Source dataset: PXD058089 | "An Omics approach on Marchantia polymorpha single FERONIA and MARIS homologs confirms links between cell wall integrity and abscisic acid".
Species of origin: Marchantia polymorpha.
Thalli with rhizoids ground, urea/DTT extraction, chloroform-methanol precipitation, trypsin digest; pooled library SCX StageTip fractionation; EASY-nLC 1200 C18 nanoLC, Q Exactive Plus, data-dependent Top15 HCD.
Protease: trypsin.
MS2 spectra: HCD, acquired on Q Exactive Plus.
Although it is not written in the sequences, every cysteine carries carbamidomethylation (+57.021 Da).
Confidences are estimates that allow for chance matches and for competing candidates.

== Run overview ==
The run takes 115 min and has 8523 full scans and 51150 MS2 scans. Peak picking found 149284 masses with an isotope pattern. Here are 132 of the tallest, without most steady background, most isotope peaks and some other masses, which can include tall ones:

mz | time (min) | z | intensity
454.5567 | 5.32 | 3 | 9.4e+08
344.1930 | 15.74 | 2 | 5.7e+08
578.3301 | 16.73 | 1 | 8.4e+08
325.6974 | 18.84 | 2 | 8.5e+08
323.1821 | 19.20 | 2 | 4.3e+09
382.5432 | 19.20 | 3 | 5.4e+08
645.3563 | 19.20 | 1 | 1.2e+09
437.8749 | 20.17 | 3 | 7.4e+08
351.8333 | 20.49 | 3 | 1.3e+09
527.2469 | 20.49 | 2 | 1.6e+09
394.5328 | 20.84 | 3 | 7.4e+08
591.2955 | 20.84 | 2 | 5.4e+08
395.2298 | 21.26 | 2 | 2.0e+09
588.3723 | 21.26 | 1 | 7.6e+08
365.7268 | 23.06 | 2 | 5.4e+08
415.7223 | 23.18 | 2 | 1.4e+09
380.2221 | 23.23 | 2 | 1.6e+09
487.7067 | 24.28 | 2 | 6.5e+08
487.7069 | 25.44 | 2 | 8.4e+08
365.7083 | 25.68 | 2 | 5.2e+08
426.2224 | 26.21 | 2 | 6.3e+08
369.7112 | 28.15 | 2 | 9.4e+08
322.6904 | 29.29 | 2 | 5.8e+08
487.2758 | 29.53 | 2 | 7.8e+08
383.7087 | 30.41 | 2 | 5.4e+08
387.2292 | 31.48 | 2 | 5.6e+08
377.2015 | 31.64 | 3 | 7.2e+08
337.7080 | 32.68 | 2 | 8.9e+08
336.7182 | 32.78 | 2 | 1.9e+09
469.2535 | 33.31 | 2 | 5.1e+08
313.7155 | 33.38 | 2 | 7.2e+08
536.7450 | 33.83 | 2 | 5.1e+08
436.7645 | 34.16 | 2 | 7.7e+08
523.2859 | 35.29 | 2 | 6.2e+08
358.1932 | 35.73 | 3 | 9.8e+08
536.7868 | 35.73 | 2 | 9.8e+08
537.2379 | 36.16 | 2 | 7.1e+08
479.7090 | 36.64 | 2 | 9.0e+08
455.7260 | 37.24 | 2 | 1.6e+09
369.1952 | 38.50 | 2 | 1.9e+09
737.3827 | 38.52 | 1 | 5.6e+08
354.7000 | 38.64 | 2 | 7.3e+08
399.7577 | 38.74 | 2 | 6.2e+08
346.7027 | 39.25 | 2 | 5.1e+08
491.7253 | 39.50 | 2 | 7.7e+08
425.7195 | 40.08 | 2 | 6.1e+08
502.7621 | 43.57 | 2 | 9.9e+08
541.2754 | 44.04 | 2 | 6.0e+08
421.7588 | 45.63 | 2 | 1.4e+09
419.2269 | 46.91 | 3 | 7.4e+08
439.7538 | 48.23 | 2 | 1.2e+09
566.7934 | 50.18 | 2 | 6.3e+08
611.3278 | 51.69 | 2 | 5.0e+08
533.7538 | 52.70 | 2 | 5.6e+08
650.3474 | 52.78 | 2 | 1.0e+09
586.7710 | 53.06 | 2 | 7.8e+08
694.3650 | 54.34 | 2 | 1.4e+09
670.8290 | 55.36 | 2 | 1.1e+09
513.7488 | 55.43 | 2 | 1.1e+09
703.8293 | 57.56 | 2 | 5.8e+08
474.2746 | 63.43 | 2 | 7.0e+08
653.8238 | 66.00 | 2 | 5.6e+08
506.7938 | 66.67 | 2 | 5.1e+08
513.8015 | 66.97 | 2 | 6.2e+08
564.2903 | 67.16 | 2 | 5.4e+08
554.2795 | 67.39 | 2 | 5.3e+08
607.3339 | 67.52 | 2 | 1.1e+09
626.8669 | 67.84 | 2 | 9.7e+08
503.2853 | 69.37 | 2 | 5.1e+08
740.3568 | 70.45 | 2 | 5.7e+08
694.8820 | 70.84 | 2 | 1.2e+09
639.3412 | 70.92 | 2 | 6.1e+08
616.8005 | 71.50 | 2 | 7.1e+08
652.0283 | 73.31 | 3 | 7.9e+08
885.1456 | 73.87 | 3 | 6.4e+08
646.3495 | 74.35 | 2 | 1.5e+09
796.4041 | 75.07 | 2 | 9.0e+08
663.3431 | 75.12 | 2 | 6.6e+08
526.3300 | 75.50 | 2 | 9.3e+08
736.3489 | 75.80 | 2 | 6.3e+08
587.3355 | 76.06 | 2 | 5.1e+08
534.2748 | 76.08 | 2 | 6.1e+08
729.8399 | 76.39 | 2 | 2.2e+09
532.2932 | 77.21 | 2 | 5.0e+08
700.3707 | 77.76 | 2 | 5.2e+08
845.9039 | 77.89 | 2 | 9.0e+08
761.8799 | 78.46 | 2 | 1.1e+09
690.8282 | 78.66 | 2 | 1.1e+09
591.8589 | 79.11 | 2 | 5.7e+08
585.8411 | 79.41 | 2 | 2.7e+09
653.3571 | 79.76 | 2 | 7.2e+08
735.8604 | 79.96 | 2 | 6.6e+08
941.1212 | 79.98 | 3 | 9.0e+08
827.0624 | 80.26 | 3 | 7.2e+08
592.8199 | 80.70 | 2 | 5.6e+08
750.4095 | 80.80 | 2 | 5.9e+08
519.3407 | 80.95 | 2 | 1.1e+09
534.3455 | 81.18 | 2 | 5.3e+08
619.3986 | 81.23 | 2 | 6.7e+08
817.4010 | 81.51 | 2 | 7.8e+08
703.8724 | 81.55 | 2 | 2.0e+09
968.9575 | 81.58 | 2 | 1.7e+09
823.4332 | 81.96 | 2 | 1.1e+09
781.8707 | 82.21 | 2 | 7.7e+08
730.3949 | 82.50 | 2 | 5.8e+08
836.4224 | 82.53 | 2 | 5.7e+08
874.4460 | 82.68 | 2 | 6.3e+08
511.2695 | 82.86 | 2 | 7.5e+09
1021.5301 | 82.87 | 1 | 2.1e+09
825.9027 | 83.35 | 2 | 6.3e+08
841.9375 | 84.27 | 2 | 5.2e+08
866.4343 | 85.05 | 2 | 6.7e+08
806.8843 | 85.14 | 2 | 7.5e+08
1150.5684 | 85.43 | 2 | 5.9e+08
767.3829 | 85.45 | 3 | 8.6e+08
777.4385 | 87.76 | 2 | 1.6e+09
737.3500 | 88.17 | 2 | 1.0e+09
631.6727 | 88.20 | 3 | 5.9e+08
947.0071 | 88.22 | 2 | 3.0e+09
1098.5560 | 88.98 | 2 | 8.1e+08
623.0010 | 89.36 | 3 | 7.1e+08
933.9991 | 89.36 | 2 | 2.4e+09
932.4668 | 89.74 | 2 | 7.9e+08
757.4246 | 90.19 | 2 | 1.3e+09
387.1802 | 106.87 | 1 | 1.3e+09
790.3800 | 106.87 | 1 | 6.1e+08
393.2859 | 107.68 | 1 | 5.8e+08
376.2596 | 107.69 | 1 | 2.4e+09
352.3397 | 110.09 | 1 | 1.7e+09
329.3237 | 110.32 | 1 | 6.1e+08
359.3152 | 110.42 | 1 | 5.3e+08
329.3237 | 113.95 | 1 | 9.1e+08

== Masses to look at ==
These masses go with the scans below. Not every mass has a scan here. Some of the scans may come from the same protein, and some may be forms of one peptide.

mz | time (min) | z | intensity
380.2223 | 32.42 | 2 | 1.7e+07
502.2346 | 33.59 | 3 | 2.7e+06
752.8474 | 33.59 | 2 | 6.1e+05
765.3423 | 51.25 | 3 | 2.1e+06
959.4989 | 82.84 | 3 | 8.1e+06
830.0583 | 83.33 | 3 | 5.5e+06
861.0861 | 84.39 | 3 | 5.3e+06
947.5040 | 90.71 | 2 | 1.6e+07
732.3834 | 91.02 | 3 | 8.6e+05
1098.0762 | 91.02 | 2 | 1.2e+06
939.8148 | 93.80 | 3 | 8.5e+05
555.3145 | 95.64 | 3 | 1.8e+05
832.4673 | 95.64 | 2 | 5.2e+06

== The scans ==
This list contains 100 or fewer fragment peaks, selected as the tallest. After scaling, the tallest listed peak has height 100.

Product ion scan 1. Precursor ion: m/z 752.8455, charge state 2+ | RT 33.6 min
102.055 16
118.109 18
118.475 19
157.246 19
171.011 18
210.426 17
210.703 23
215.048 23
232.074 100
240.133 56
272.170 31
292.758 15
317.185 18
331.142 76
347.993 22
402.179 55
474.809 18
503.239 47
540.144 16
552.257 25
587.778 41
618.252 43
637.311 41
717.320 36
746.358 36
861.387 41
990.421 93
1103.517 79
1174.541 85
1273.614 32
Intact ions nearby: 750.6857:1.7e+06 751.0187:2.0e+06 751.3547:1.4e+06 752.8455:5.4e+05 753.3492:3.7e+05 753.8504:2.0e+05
Matched peaks: y2 272.170, y4 503.239, y6 746.358, y7 861.387, y8 990.421, y9 1103.517, y9++ 552.257, y10 1174.541, y10++ 587.778, y11 1273.614, y11++ 637.311, y12++ 717.320, b2 232.074, b3 331.142, b4 402.179, imm(E) 102.055
Candidate peptides:
1) ACVALEDKDCAPR (very high)
Protein: Exocyst complex component SEC5 (Mp_4g01630, A0AAF6B586)

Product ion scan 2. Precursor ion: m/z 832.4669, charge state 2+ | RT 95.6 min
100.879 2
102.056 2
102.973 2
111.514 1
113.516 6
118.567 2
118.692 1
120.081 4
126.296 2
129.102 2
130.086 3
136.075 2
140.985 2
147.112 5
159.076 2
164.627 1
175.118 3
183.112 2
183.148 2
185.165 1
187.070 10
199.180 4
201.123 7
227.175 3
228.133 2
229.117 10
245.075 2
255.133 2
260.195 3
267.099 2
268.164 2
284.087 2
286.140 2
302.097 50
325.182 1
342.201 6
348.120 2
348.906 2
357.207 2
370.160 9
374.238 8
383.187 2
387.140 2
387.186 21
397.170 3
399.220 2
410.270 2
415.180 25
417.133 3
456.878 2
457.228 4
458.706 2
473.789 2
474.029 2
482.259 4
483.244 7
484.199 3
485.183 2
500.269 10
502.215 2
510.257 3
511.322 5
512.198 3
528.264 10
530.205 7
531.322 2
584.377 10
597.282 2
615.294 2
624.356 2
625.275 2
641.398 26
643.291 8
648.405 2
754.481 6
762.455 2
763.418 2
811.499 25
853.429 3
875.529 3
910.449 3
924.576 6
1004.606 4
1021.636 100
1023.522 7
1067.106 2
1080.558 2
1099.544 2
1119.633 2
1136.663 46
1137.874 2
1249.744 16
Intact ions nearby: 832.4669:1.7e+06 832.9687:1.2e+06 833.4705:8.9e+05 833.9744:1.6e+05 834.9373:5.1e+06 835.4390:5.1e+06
Matched peaks: y1 147.112, y2 260.195, y3 374.238, y5 584.377, y6 641.398, y7 754.481, y8 811.499, y9 924.576, y10 1021.636, y10++ 511.322, y11 1136.663, y12 1249.744, b2 187.070, b3 302.097, b4 415.180, b5 528.264, b6 643.291, b8 853.429, b9 910.449, b10 1023.522, b11 1080.558, y1-H2O 129.102, y1-NH3 130.086, y3-NH3 357.207, y10-NH3 1004.606, y11-NH3 1119.633, b3-H2O 284.087, b4-H2O 397.170, b5-H2O 510.257, b6-H2O 625.275, a2 159.076, a4 387.186, a5 500.269, a6 615.294, internal LL-CO 199.180, internal DL-CO 201.123, internal LL 227.175, internal IN 228.133, internal DL 229.117, internal ED 245.075, internal PLG 268.164, internal DLL 342.201, internal DLLD 457.228, imm(E) 102.056
Candidate peptides:
1) GEDLLDPLGLGPINLK (very high)
Protein: Exocyst complex component SEC5 (Mp_4g01630, A0AAF6B586)

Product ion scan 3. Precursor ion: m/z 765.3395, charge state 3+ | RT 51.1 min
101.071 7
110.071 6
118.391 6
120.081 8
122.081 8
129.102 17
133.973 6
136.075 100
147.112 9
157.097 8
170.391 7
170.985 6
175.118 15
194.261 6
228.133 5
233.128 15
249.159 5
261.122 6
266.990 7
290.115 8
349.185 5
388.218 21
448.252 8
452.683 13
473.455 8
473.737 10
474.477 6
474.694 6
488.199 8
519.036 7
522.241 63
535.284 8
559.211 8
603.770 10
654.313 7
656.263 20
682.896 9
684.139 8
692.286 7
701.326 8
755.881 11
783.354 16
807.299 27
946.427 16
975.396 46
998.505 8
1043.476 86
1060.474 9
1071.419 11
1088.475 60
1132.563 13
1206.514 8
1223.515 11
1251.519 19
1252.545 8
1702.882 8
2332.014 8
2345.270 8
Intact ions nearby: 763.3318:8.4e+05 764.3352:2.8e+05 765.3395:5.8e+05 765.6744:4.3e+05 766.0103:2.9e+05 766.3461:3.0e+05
Matched peaks: y1 147.112, y4 388.218, y6 654.313, y7 783.354, y8 946.427, y9 1043.476, y9++ 522.241, y10++ 603.770, b7 692.286, b8 807.299, b9++ 452.683, b10 975.396, b10++ 488.199, b11 1088.475, b12 1251.519, y1-H2O 129.102, a11 1060.474, internal YP-CO 233.128, internal YP 261.122, internal YEEH 559.211, internal PYEEH 656.263, imm(Q) 101.071, imm(H) 110.071, imm(Y) 136.075
Candidate peptides:
1) [Gln->pyro-Glu]-QNGASNHDPALYPYEEHPGSK (very high)
Protein: Exocyst complex component SEC5 (Mp_4g01630, A0AAF6B586)

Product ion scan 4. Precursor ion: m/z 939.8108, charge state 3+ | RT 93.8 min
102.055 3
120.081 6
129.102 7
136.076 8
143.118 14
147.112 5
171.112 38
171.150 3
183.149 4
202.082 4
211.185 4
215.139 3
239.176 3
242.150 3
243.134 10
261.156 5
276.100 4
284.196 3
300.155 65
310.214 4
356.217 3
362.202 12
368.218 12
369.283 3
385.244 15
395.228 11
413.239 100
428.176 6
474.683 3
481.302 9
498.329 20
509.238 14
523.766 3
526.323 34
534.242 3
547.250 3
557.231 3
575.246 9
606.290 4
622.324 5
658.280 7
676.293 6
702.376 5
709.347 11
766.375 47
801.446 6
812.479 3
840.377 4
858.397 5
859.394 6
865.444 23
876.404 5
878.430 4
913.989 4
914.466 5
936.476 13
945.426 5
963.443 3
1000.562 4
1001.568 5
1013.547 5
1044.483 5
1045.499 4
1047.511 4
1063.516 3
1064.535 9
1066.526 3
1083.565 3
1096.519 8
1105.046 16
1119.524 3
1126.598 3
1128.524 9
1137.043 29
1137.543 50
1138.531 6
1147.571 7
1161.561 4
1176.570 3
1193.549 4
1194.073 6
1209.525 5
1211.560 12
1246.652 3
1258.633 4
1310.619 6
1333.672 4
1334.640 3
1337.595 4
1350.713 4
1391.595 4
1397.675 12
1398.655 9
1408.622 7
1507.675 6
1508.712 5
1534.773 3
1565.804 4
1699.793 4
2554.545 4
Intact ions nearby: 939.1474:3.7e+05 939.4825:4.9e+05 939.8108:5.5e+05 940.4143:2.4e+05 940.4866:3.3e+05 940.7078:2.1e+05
Matched peaks: no ion series assigned
Candidate peptides: none found

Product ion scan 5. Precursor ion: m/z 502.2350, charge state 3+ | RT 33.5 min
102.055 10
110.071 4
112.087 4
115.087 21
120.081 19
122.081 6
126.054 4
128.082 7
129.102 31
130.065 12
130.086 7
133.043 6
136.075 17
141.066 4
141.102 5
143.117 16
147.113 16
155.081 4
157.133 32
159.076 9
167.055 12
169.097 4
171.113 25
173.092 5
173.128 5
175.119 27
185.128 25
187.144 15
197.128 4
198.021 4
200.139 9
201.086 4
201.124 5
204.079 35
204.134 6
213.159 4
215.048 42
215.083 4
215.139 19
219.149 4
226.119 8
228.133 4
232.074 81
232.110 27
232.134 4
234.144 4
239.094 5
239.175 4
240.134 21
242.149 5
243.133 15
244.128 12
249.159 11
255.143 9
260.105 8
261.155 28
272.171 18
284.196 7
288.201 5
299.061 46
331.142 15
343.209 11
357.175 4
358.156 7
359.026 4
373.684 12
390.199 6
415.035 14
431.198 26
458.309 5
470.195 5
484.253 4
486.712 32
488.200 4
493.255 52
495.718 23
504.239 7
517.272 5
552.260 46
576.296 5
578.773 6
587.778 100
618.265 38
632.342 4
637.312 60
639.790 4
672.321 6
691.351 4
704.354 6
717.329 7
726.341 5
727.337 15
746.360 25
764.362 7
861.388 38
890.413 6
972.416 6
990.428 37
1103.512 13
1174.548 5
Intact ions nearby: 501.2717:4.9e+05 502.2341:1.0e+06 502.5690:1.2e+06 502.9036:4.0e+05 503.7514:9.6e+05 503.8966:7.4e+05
Same neutral mass as scan 1, at another charge and at about the same time. Shared peaks include that scan's y7, y8, y9, y9++, y10, y10++, y11++ and y12++.
Matched peaks: y1 175.119, y2 272.171, y3 343.209, y5 618.265, y6 746.360, y6++ 373.684, y7 861.388, y7++ 431.198, y8 990.428, y8++ 495.718, y9 1103.512, y9++ 552.260, y10 1174.548, y10++ 587.778, y11++ 637.312, y12++ 717.329, b2 232.074, b3 331.142, y2-NH3 255.143, y8-H2O 972.416, y8-H2O++ 486.712, y10-H2O++ 578.773, a2 204.079, internal AP-CO 141.102, internal VA-CO 143.117, internal AL-CO 157.133, internal AP 169.097, internal VA 171.113, internal AL 185.128, internal LE-CO 215.139, internal CV-CO 232.110, internal LE 243.133, internal DK 244.128, internal CV 260.105, internal VAL 284.196, internal EDKD 488.200, imm(E) 102.055, imm(R-NH3) 112.087, imm(C(cam)) 133.043
Candidate peptides:
1) ACVALEDKDCAPR (very high)
Protein: Exocyst complex component SEC5 (Mp_4g01630, A0AAF6B586)

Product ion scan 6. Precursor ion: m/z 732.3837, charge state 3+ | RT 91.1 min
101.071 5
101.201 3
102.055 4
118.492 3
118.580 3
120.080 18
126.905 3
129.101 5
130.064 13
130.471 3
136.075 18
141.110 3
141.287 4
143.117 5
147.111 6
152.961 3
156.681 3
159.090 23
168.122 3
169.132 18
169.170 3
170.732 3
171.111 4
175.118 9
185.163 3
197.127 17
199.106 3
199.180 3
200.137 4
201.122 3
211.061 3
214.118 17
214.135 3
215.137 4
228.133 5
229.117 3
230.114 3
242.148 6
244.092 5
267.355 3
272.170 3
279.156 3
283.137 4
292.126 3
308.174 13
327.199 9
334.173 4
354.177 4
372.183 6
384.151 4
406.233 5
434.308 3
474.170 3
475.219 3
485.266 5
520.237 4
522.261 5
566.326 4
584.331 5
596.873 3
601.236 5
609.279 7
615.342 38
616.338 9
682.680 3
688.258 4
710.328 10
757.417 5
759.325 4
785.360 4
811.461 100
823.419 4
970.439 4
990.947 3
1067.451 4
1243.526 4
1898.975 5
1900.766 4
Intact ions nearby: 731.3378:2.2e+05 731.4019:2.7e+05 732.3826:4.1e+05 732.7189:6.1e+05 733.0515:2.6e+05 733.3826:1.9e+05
Matched peaks: y1 175.118, y5 615.342, y5++ 308.174, y7 811.461, y7++ 406.233, b3 230.114, b5 372.183, b6 485.266, b7 584.331, b4-H2O 283.137, b5-H2O 354.177, b7-H2O 566.326, b9-H2O 823.419, a2 101.071, internal PV-CO 169.132, internal PT-CO 171.111, internal PV 197.127, internal PT 199.106, internal VQ-CO 200.137, internal TI 215.137, internal VQ 228.133, imm(E) 102.055, imm(W) 159.090
Candidate peptides:
1) GATAALVQEEDWIPVPTIER (high)
Protein: Exocyst complex component SEC5 (Mp_4g01630, A0AAF6B586)

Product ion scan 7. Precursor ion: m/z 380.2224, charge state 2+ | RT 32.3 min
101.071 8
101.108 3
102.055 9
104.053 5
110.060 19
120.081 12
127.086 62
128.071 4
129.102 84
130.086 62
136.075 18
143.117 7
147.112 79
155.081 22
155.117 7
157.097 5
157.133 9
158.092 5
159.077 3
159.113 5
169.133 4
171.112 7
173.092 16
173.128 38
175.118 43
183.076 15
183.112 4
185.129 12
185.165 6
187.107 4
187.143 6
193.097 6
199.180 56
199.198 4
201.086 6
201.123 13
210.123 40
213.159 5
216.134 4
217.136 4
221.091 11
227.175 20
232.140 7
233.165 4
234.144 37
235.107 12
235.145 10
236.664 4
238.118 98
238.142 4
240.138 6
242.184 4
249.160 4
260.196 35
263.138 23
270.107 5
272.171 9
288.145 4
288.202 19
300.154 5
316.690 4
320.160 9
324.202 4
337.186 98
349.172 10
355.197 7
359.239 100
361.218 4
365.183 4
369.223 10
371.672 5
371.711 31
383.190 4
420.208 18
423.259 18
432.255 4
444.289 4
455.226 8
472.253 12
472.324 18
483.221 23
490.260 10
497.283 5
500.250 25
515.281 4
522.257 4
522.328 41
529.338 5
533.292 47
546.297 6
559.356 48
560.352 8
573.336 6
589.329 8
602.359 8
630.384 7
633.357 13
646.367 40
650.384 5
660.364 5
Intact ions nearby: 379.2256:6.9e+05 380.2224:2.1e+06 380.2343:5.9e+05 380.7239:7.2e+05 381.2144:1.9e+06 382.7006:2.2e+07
Matched peaks: y1 175.118, y2 288.202, y3 359.239, y4 472.324, y4++ 236.664, y5 559.356, b2 201.086, y1-NH3 158.092, b2-H2O 183.076, b3-H2O 270.107, b4-H2O 383.190, a1 102.055, a2 173.092, p-NH3++ 371.711
Candidate peptides:
1) EASIALR (low)
2) EASLAIR (low)
Protein: Exocyst complex component SEC5 (Mp_4g01630, A0AAF6B586)

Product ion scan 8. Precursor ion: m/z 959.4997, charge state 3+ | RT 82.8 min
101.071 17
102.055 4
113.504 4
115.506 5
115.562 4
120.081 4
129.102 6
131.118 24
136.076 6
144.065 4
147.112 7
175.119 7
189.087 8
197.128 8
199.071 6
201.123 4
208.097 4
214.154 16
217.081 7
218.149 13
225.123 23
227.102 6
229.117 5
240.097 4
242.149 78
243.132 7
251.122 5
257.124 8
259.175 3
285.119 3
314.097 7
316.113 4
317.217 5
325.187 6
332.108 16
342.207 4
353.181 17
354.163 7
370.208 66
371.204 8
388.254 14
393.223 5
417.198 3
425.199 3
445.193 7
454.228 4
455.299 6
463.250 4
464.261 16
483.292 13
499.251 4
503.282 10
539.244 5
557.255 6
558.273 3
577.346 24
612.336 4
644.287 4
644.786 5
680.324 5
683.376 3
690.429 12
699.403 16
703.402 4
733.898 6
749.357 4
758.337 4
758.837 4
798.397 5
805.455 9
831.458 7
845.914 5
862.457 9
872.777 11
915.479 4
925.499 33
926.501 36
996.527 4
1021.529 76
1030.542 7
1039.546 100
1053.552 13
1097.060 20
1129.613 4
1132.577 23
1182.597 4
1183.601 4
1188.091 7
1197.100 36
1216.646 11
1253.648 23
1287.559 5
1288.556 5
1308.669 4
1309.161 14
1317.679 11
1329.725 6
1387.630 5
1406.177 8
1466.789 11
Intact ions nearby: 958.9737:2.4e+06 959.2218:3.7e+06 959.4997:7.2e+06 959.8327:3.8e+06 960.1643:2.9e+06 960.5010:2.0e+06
Matched peaks: y1 147.112, y2 218.149, y3 317.217, y4 388.254, y5 503.282, y7 703.402, y8 831.458, y11 1129.613, y12 1216.646, y13 1329.725, y14 1466.789, y14++ 733.898, y17++ 862.457, y19++ 926.501, y21++ 1039.546, y22++ 1097.060, y23++ 1132.577, y24++ 1197.100, y25++ 1253.648, y26++ 1317.679, b2 242.149, b3 370.208, b4 483.292, b5 612.336, b6 683.376, b7 798.397, y1-H2O 129.102, y2-NH3 201.123, y9-NH3++ 464.261, y21-H2O++ 1030.542, y24-H2O++ 1188.091, y26-H2O++ 1308.669, y26-NH3++ 1309.161, b2-NH3 225.123, b3-NH3 353.181, a2 214.154, a4 455.299, internal PE 227.102, internal IE 243.132, internal QQ 257.124, internal EAD 316.113, internal QQIE 499.251, imm(Q) 101.071, imm(E) 102.055
Candidate peptides:
1) LQQIEADPEGAGTVHLSNAIQTVDAVAK isolated at M+1 (very high)
Protein: Exocyst complex component SEC5 (Mp_4g01630, A0AAF6B586)

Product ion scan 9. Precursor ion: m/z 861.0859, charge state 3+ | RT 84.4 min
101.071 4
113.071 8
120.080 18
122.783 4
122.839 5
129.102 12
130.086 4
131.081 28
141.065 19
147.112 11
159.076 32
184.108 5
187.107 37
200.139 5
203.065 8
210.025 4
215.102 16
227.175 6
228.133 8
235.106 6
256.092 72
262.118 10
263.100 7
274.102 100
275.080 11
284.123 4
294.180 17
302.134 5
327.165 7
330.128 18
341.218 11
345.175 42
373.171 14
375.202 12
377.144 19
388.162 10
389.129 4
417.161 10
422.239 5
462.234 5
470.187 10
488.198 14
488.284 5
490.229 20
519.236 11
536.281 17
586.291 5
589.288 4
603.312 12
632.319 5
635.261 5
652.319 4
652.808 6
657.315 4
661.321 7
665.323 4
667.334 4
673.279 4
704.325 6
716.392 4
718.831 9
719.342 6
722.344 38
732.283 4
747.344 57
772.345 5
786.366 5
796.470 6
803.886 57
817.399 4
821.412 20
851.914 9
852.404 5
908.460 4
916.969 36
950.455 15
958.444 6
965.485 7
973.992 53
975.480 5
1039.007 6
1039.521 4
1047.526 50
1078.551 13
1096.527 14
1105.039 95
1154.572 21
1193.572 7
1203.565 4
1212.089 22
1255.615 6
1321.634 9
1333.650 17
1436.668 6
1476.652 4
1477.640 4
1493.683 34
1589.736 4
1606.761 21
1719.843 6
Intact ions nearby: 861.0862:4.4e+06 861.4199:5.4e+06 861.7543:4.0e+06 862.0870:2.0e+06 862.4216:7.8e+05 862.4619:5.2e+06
Matched peaks: y1 147.112, y2 294.180, y3 422.239, y4 536.281, y5 665.323, y6 722.344, y7 821.412, y8 950.455, y9 1078.551, y10 1193.572, y11 1321.634, y11++ 661.321, y12 1436.668, y12++ 718.831, y13 1493.683, y13++ 747.344, y14 1606.761, y14++ 803.886, y15 1719.843, y16++ 916.969, y17++ 973.992, y18++ 1047.526, y19++ 1105.039, y20++ 1154.572, y21++ 1212.089, b2 159.076, b3 274.102, b4 373.171, b5 488.198, b6 635.261, b9 975.480, y1-H2O 129.102, y1-NH3 130.086, y11-H2O++ 652.319, y11-NH3++ 652.808, y13-NH3 1476.652, y14-NH3 1589.736, y15-NH3++ 851.914, y16-NH3++ 908.460, y17-NH3++ 965.485, y18-NH3++ 1039.007, y19-NH3++ 1096.527, y21-NH3++ 1203.565, b2-H2O 141.065, b3-H2O 256.092, b5-H2O 470.187, b7-NH3 732.283, b9-NH3 958.444, a2 131.081, a4 345.175, internal DV-CO 187.107, internal NL-CO 200.139, internal SD 203.065, internal DV 215.102, internal LL 227.175, internal NL 228.133, internal DF-CO 235.106, internal FN 262.118, internal DF 263.100, internal SDV-H2O 284.123, internal SDV 302.134, internal DVD 330.128, internal NLL 341.218, internal FNL 375.202, internal DFN 377.144, internal SDVD 417.161, internal FNLL 488.284, internal DFNL 490.229, imm(Q) 101.071, imm(F) 120.080
Candidate peptides:
1) ASDVDFNLLLGDQDKEVGENQFK (very high)
Protein: Exocyst complex component SEC5 (Mp_4g01630, A0AAF6B586)

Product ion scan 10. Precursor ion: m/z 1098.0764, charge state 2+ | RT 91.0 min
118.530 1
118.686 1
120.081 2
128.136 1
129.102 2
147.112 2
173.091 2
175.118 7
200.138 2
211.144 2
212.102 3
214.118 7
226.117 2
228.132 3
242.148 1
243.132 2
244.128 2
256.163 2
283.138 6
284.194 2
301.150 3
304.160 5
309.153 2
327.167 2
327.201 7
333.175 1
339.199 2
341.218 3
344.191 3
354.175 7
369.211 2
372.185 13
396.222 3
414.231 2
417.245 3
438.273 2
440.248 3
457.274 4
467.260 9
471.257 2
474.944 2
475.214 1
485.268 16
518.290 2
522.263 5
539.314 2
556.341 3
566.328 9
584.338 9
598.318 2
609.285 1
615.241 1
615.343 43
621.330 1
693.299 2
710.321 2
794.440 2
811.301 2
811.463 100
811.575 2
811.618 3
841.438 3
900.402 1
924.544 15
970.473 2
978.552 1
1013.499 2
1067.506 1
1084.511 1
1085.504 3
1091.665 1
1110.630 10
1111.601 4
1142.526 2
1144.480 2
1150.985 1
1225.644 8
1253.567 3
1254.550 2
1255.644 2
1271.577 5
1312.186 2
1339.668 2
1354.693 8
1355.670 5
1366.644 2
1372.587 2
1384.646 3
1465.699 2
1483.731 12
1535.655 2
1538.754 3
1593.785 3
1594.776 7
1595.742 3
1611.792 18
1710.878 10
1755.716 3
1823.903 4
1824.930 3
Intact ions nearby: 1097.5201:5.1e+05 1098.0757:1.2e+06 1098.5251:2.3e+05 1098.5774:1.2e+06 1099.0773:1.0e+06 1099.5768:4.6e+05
Same neutral mass as scan 6, at another charge and at about the same time. The peaks in common include that scan's b5, b6, b7, y1, y5 and y7.
Matched peaks: y1 175.118, y2 304.160, y3 417.245, y4 518.290, y5 615.343, y7 811.463, y8 924.544, y9 1110.630, y10 1225.644, y11 1354.693, y12 1483.731, y13 1611.792, y14 1710.878, b4 301.150, b5 372.185, b6 485.268, b7 584.338, b9 841.438, b10 970.473, b11 1085.504, b12 1271.577, y5-NH3 598.318, y7-NH3 794.440, y13-H2O 1593.785, y13-NH3 1594.776, b3-H2O 212.102, b4-H2O 283.138, b5-H2O 354.175, b6-H2O 467.260, b7-H2O 566.328, b11-H2O 1067.506, b12-H2O 1253.567, b12-NH3 1254.550, b13-H2O 1366.644, a5 344.191, a6 457.274, a7 556.341, internal AT 173.091, internal VQ-CO 200.138, internal IP 211.144, internal ATA-H2O 226.117, internal VQ 228.132, internal IE 243.132, internal ATA 244.128, internal AAL 256.163, internal ALV 284.194, internal LVQ 341.218
Candidate peptides:
1) GATAALVQEEDWIPVPTIER (very high)
Protein: Exocyst complex component SEC5 (Mp_4g01630, A0AAF6B586)

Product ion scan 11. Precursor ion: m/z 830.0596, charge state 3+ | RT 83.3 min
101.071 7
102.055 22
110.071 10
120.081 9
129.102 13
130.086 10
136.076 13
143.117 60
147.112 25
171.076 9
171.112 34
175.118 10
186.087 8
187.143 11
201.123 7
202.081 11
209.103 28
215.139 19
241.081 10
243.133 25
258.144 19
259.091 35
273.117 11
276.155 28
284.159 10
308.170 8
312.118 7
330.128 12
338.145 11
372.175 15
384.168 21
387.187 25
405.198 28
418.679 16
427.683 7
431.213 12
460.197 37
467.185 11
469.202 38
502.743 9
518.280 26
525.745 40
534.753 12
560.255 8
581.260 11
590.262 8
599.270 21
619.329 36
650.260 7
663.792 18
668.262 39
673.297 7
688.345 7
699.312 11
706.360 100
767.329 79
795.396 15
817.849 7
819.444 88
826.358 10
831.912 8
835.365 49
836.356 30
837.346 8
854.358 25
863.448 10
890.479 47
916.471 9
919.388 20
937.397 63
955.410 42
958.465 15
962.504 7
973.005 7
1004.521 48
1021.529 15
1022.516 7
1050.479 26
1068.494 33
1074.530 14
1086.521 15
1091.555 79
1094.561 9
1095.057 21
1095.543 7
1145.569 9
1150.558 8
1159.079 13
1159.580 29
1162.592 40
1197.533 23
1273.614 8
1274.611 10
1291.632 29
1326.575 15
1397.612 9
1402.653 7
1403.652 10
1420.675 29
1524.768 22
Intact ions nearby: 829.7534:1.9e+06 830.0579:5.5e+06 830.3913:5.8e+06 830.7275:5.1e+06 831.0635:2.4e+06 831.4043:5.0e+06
Matched peaks: y1 147.112, y2 276.155, y3 405.198, y4 518.280, y5 619.329, y6 706.360, y7 819.444, y8 890.479, y9 1004.521, y10 1091.555, y11 1162.592, y12 1291.632, y13 1420.675, b2 209.103, b3 338.145, b4 467.185, b6 668.262, b7 767.329, b7++ 384.168, b8 854.358, b8++ 427.683, b9 955.410, b10 1068.494, b10++ 534.753, b11 1197.533, b11++ 599.270, b12 1326.575, b12++ 663.792, b13 1397.612, b13++ 699.312, b16++ 835.365, y1-H2O 129.102, y1-NH3 130.086, y2-H2O 258.144, y3-H2O 387.187, y6-H2O 688.345, y10-NH3 1074.530, y11-NH3 1145.569, y12-H2O 1273.614, y12-NH3 1274.611, y13-H2O 1402.653, y13-NH3 1403.652, b8-H2O 836.356, b8-H2O++ 418.679, b9-H2O 937.397, b9-H2O++ 469.202, b10-H2O 1050.479, b10-H2O++ 525.745, b11-H2O++ 590.262, b16-H2O++ 826.358, internal NA 186.087, internal TI-CO 187.143, internal LS 201.123, internal SN 202.081, internal TI 215.139, internal EE-H2O 241.081, internal IE 243.133, internal EE 259.091, internal ASN 273.117, internal EEA-H2O 312.118, internal EEA 330.128, internal IEE 372.175, internal STIE 431.213, imm(E) 102.055, imm(H) 110.071
Candidate peptides:
1) AHEESNVSTIEEASNALSTLEEK (very high)
Protein: Exocyst complex component SEC5 (Mp_4g01630, A0AAF6B586)

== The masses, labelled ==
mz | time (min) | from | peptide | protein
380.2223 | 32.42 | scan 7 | EASIALR (I or L uncertain) | Exocyst complex component SEC5 (A0AAF6B586)
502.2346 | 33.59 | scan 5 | ACVALEDKDCAPR | Exocyst complex component SEC5 (A0AAF6B586)
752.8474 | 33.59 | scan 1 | ACVALEDKDCAPR | Exocyst complex component SEC5 (A0AAF6B586)
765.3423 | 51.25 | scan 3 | [Gln->pyro-Glu]-QNGASNHDPALYPYEEHPGSK | Exocyst complex component SEC5 (A0AAF6B586)
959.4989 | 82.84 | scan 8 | LQQIEADPEGAGTVHLSNAIQTVDAVAK isolated at M+1 | Exocyst complex component SEC5 (A0AAF6B586)
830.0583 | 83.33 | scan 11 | AHEESNVSTIEEASNALSTLEEK | Exocyst complex component SEC5 (A0AAF6B586)
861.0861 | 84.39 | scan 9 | ASDVDFNLLLGDQDKEVGENQFK | Exocyst complex component SEC5 (A0AAF6B586)
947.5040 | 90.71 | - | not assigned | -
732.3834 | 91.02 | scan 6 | GATAALVQEEDWIPVPTIER | Exocyst complex component SEC5 (A0AAF6B586)
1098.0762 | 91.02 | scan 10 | GATAALVQEEDWIPVPTIER | Exocyst complex component SEC5 (A0AAF6B586)
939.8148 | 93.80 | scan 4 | not assigned | -
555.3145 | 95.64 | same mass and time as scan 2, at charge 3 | GEDLLDPLGLGPINLK | Exocyst complex component SEC5 (A0AAF6B586)
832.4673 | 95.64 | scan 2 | GEDLLDPLGLGPINLK | Exocyst complex component SEC5 (A0AAF6B586)

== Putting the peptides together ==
- Scans 1, 2, 3, 5, 6, 7, 8, 9, 10 and 11: 8 peptides of Exocyst complex component SEC5 (Mp_4g01630, A0AAF6B586). These scans cover residues 163-178, 290-317, 486-508, 562-582, 633-645, 672-691, 845-867 and 989-995 of its 1178 residues.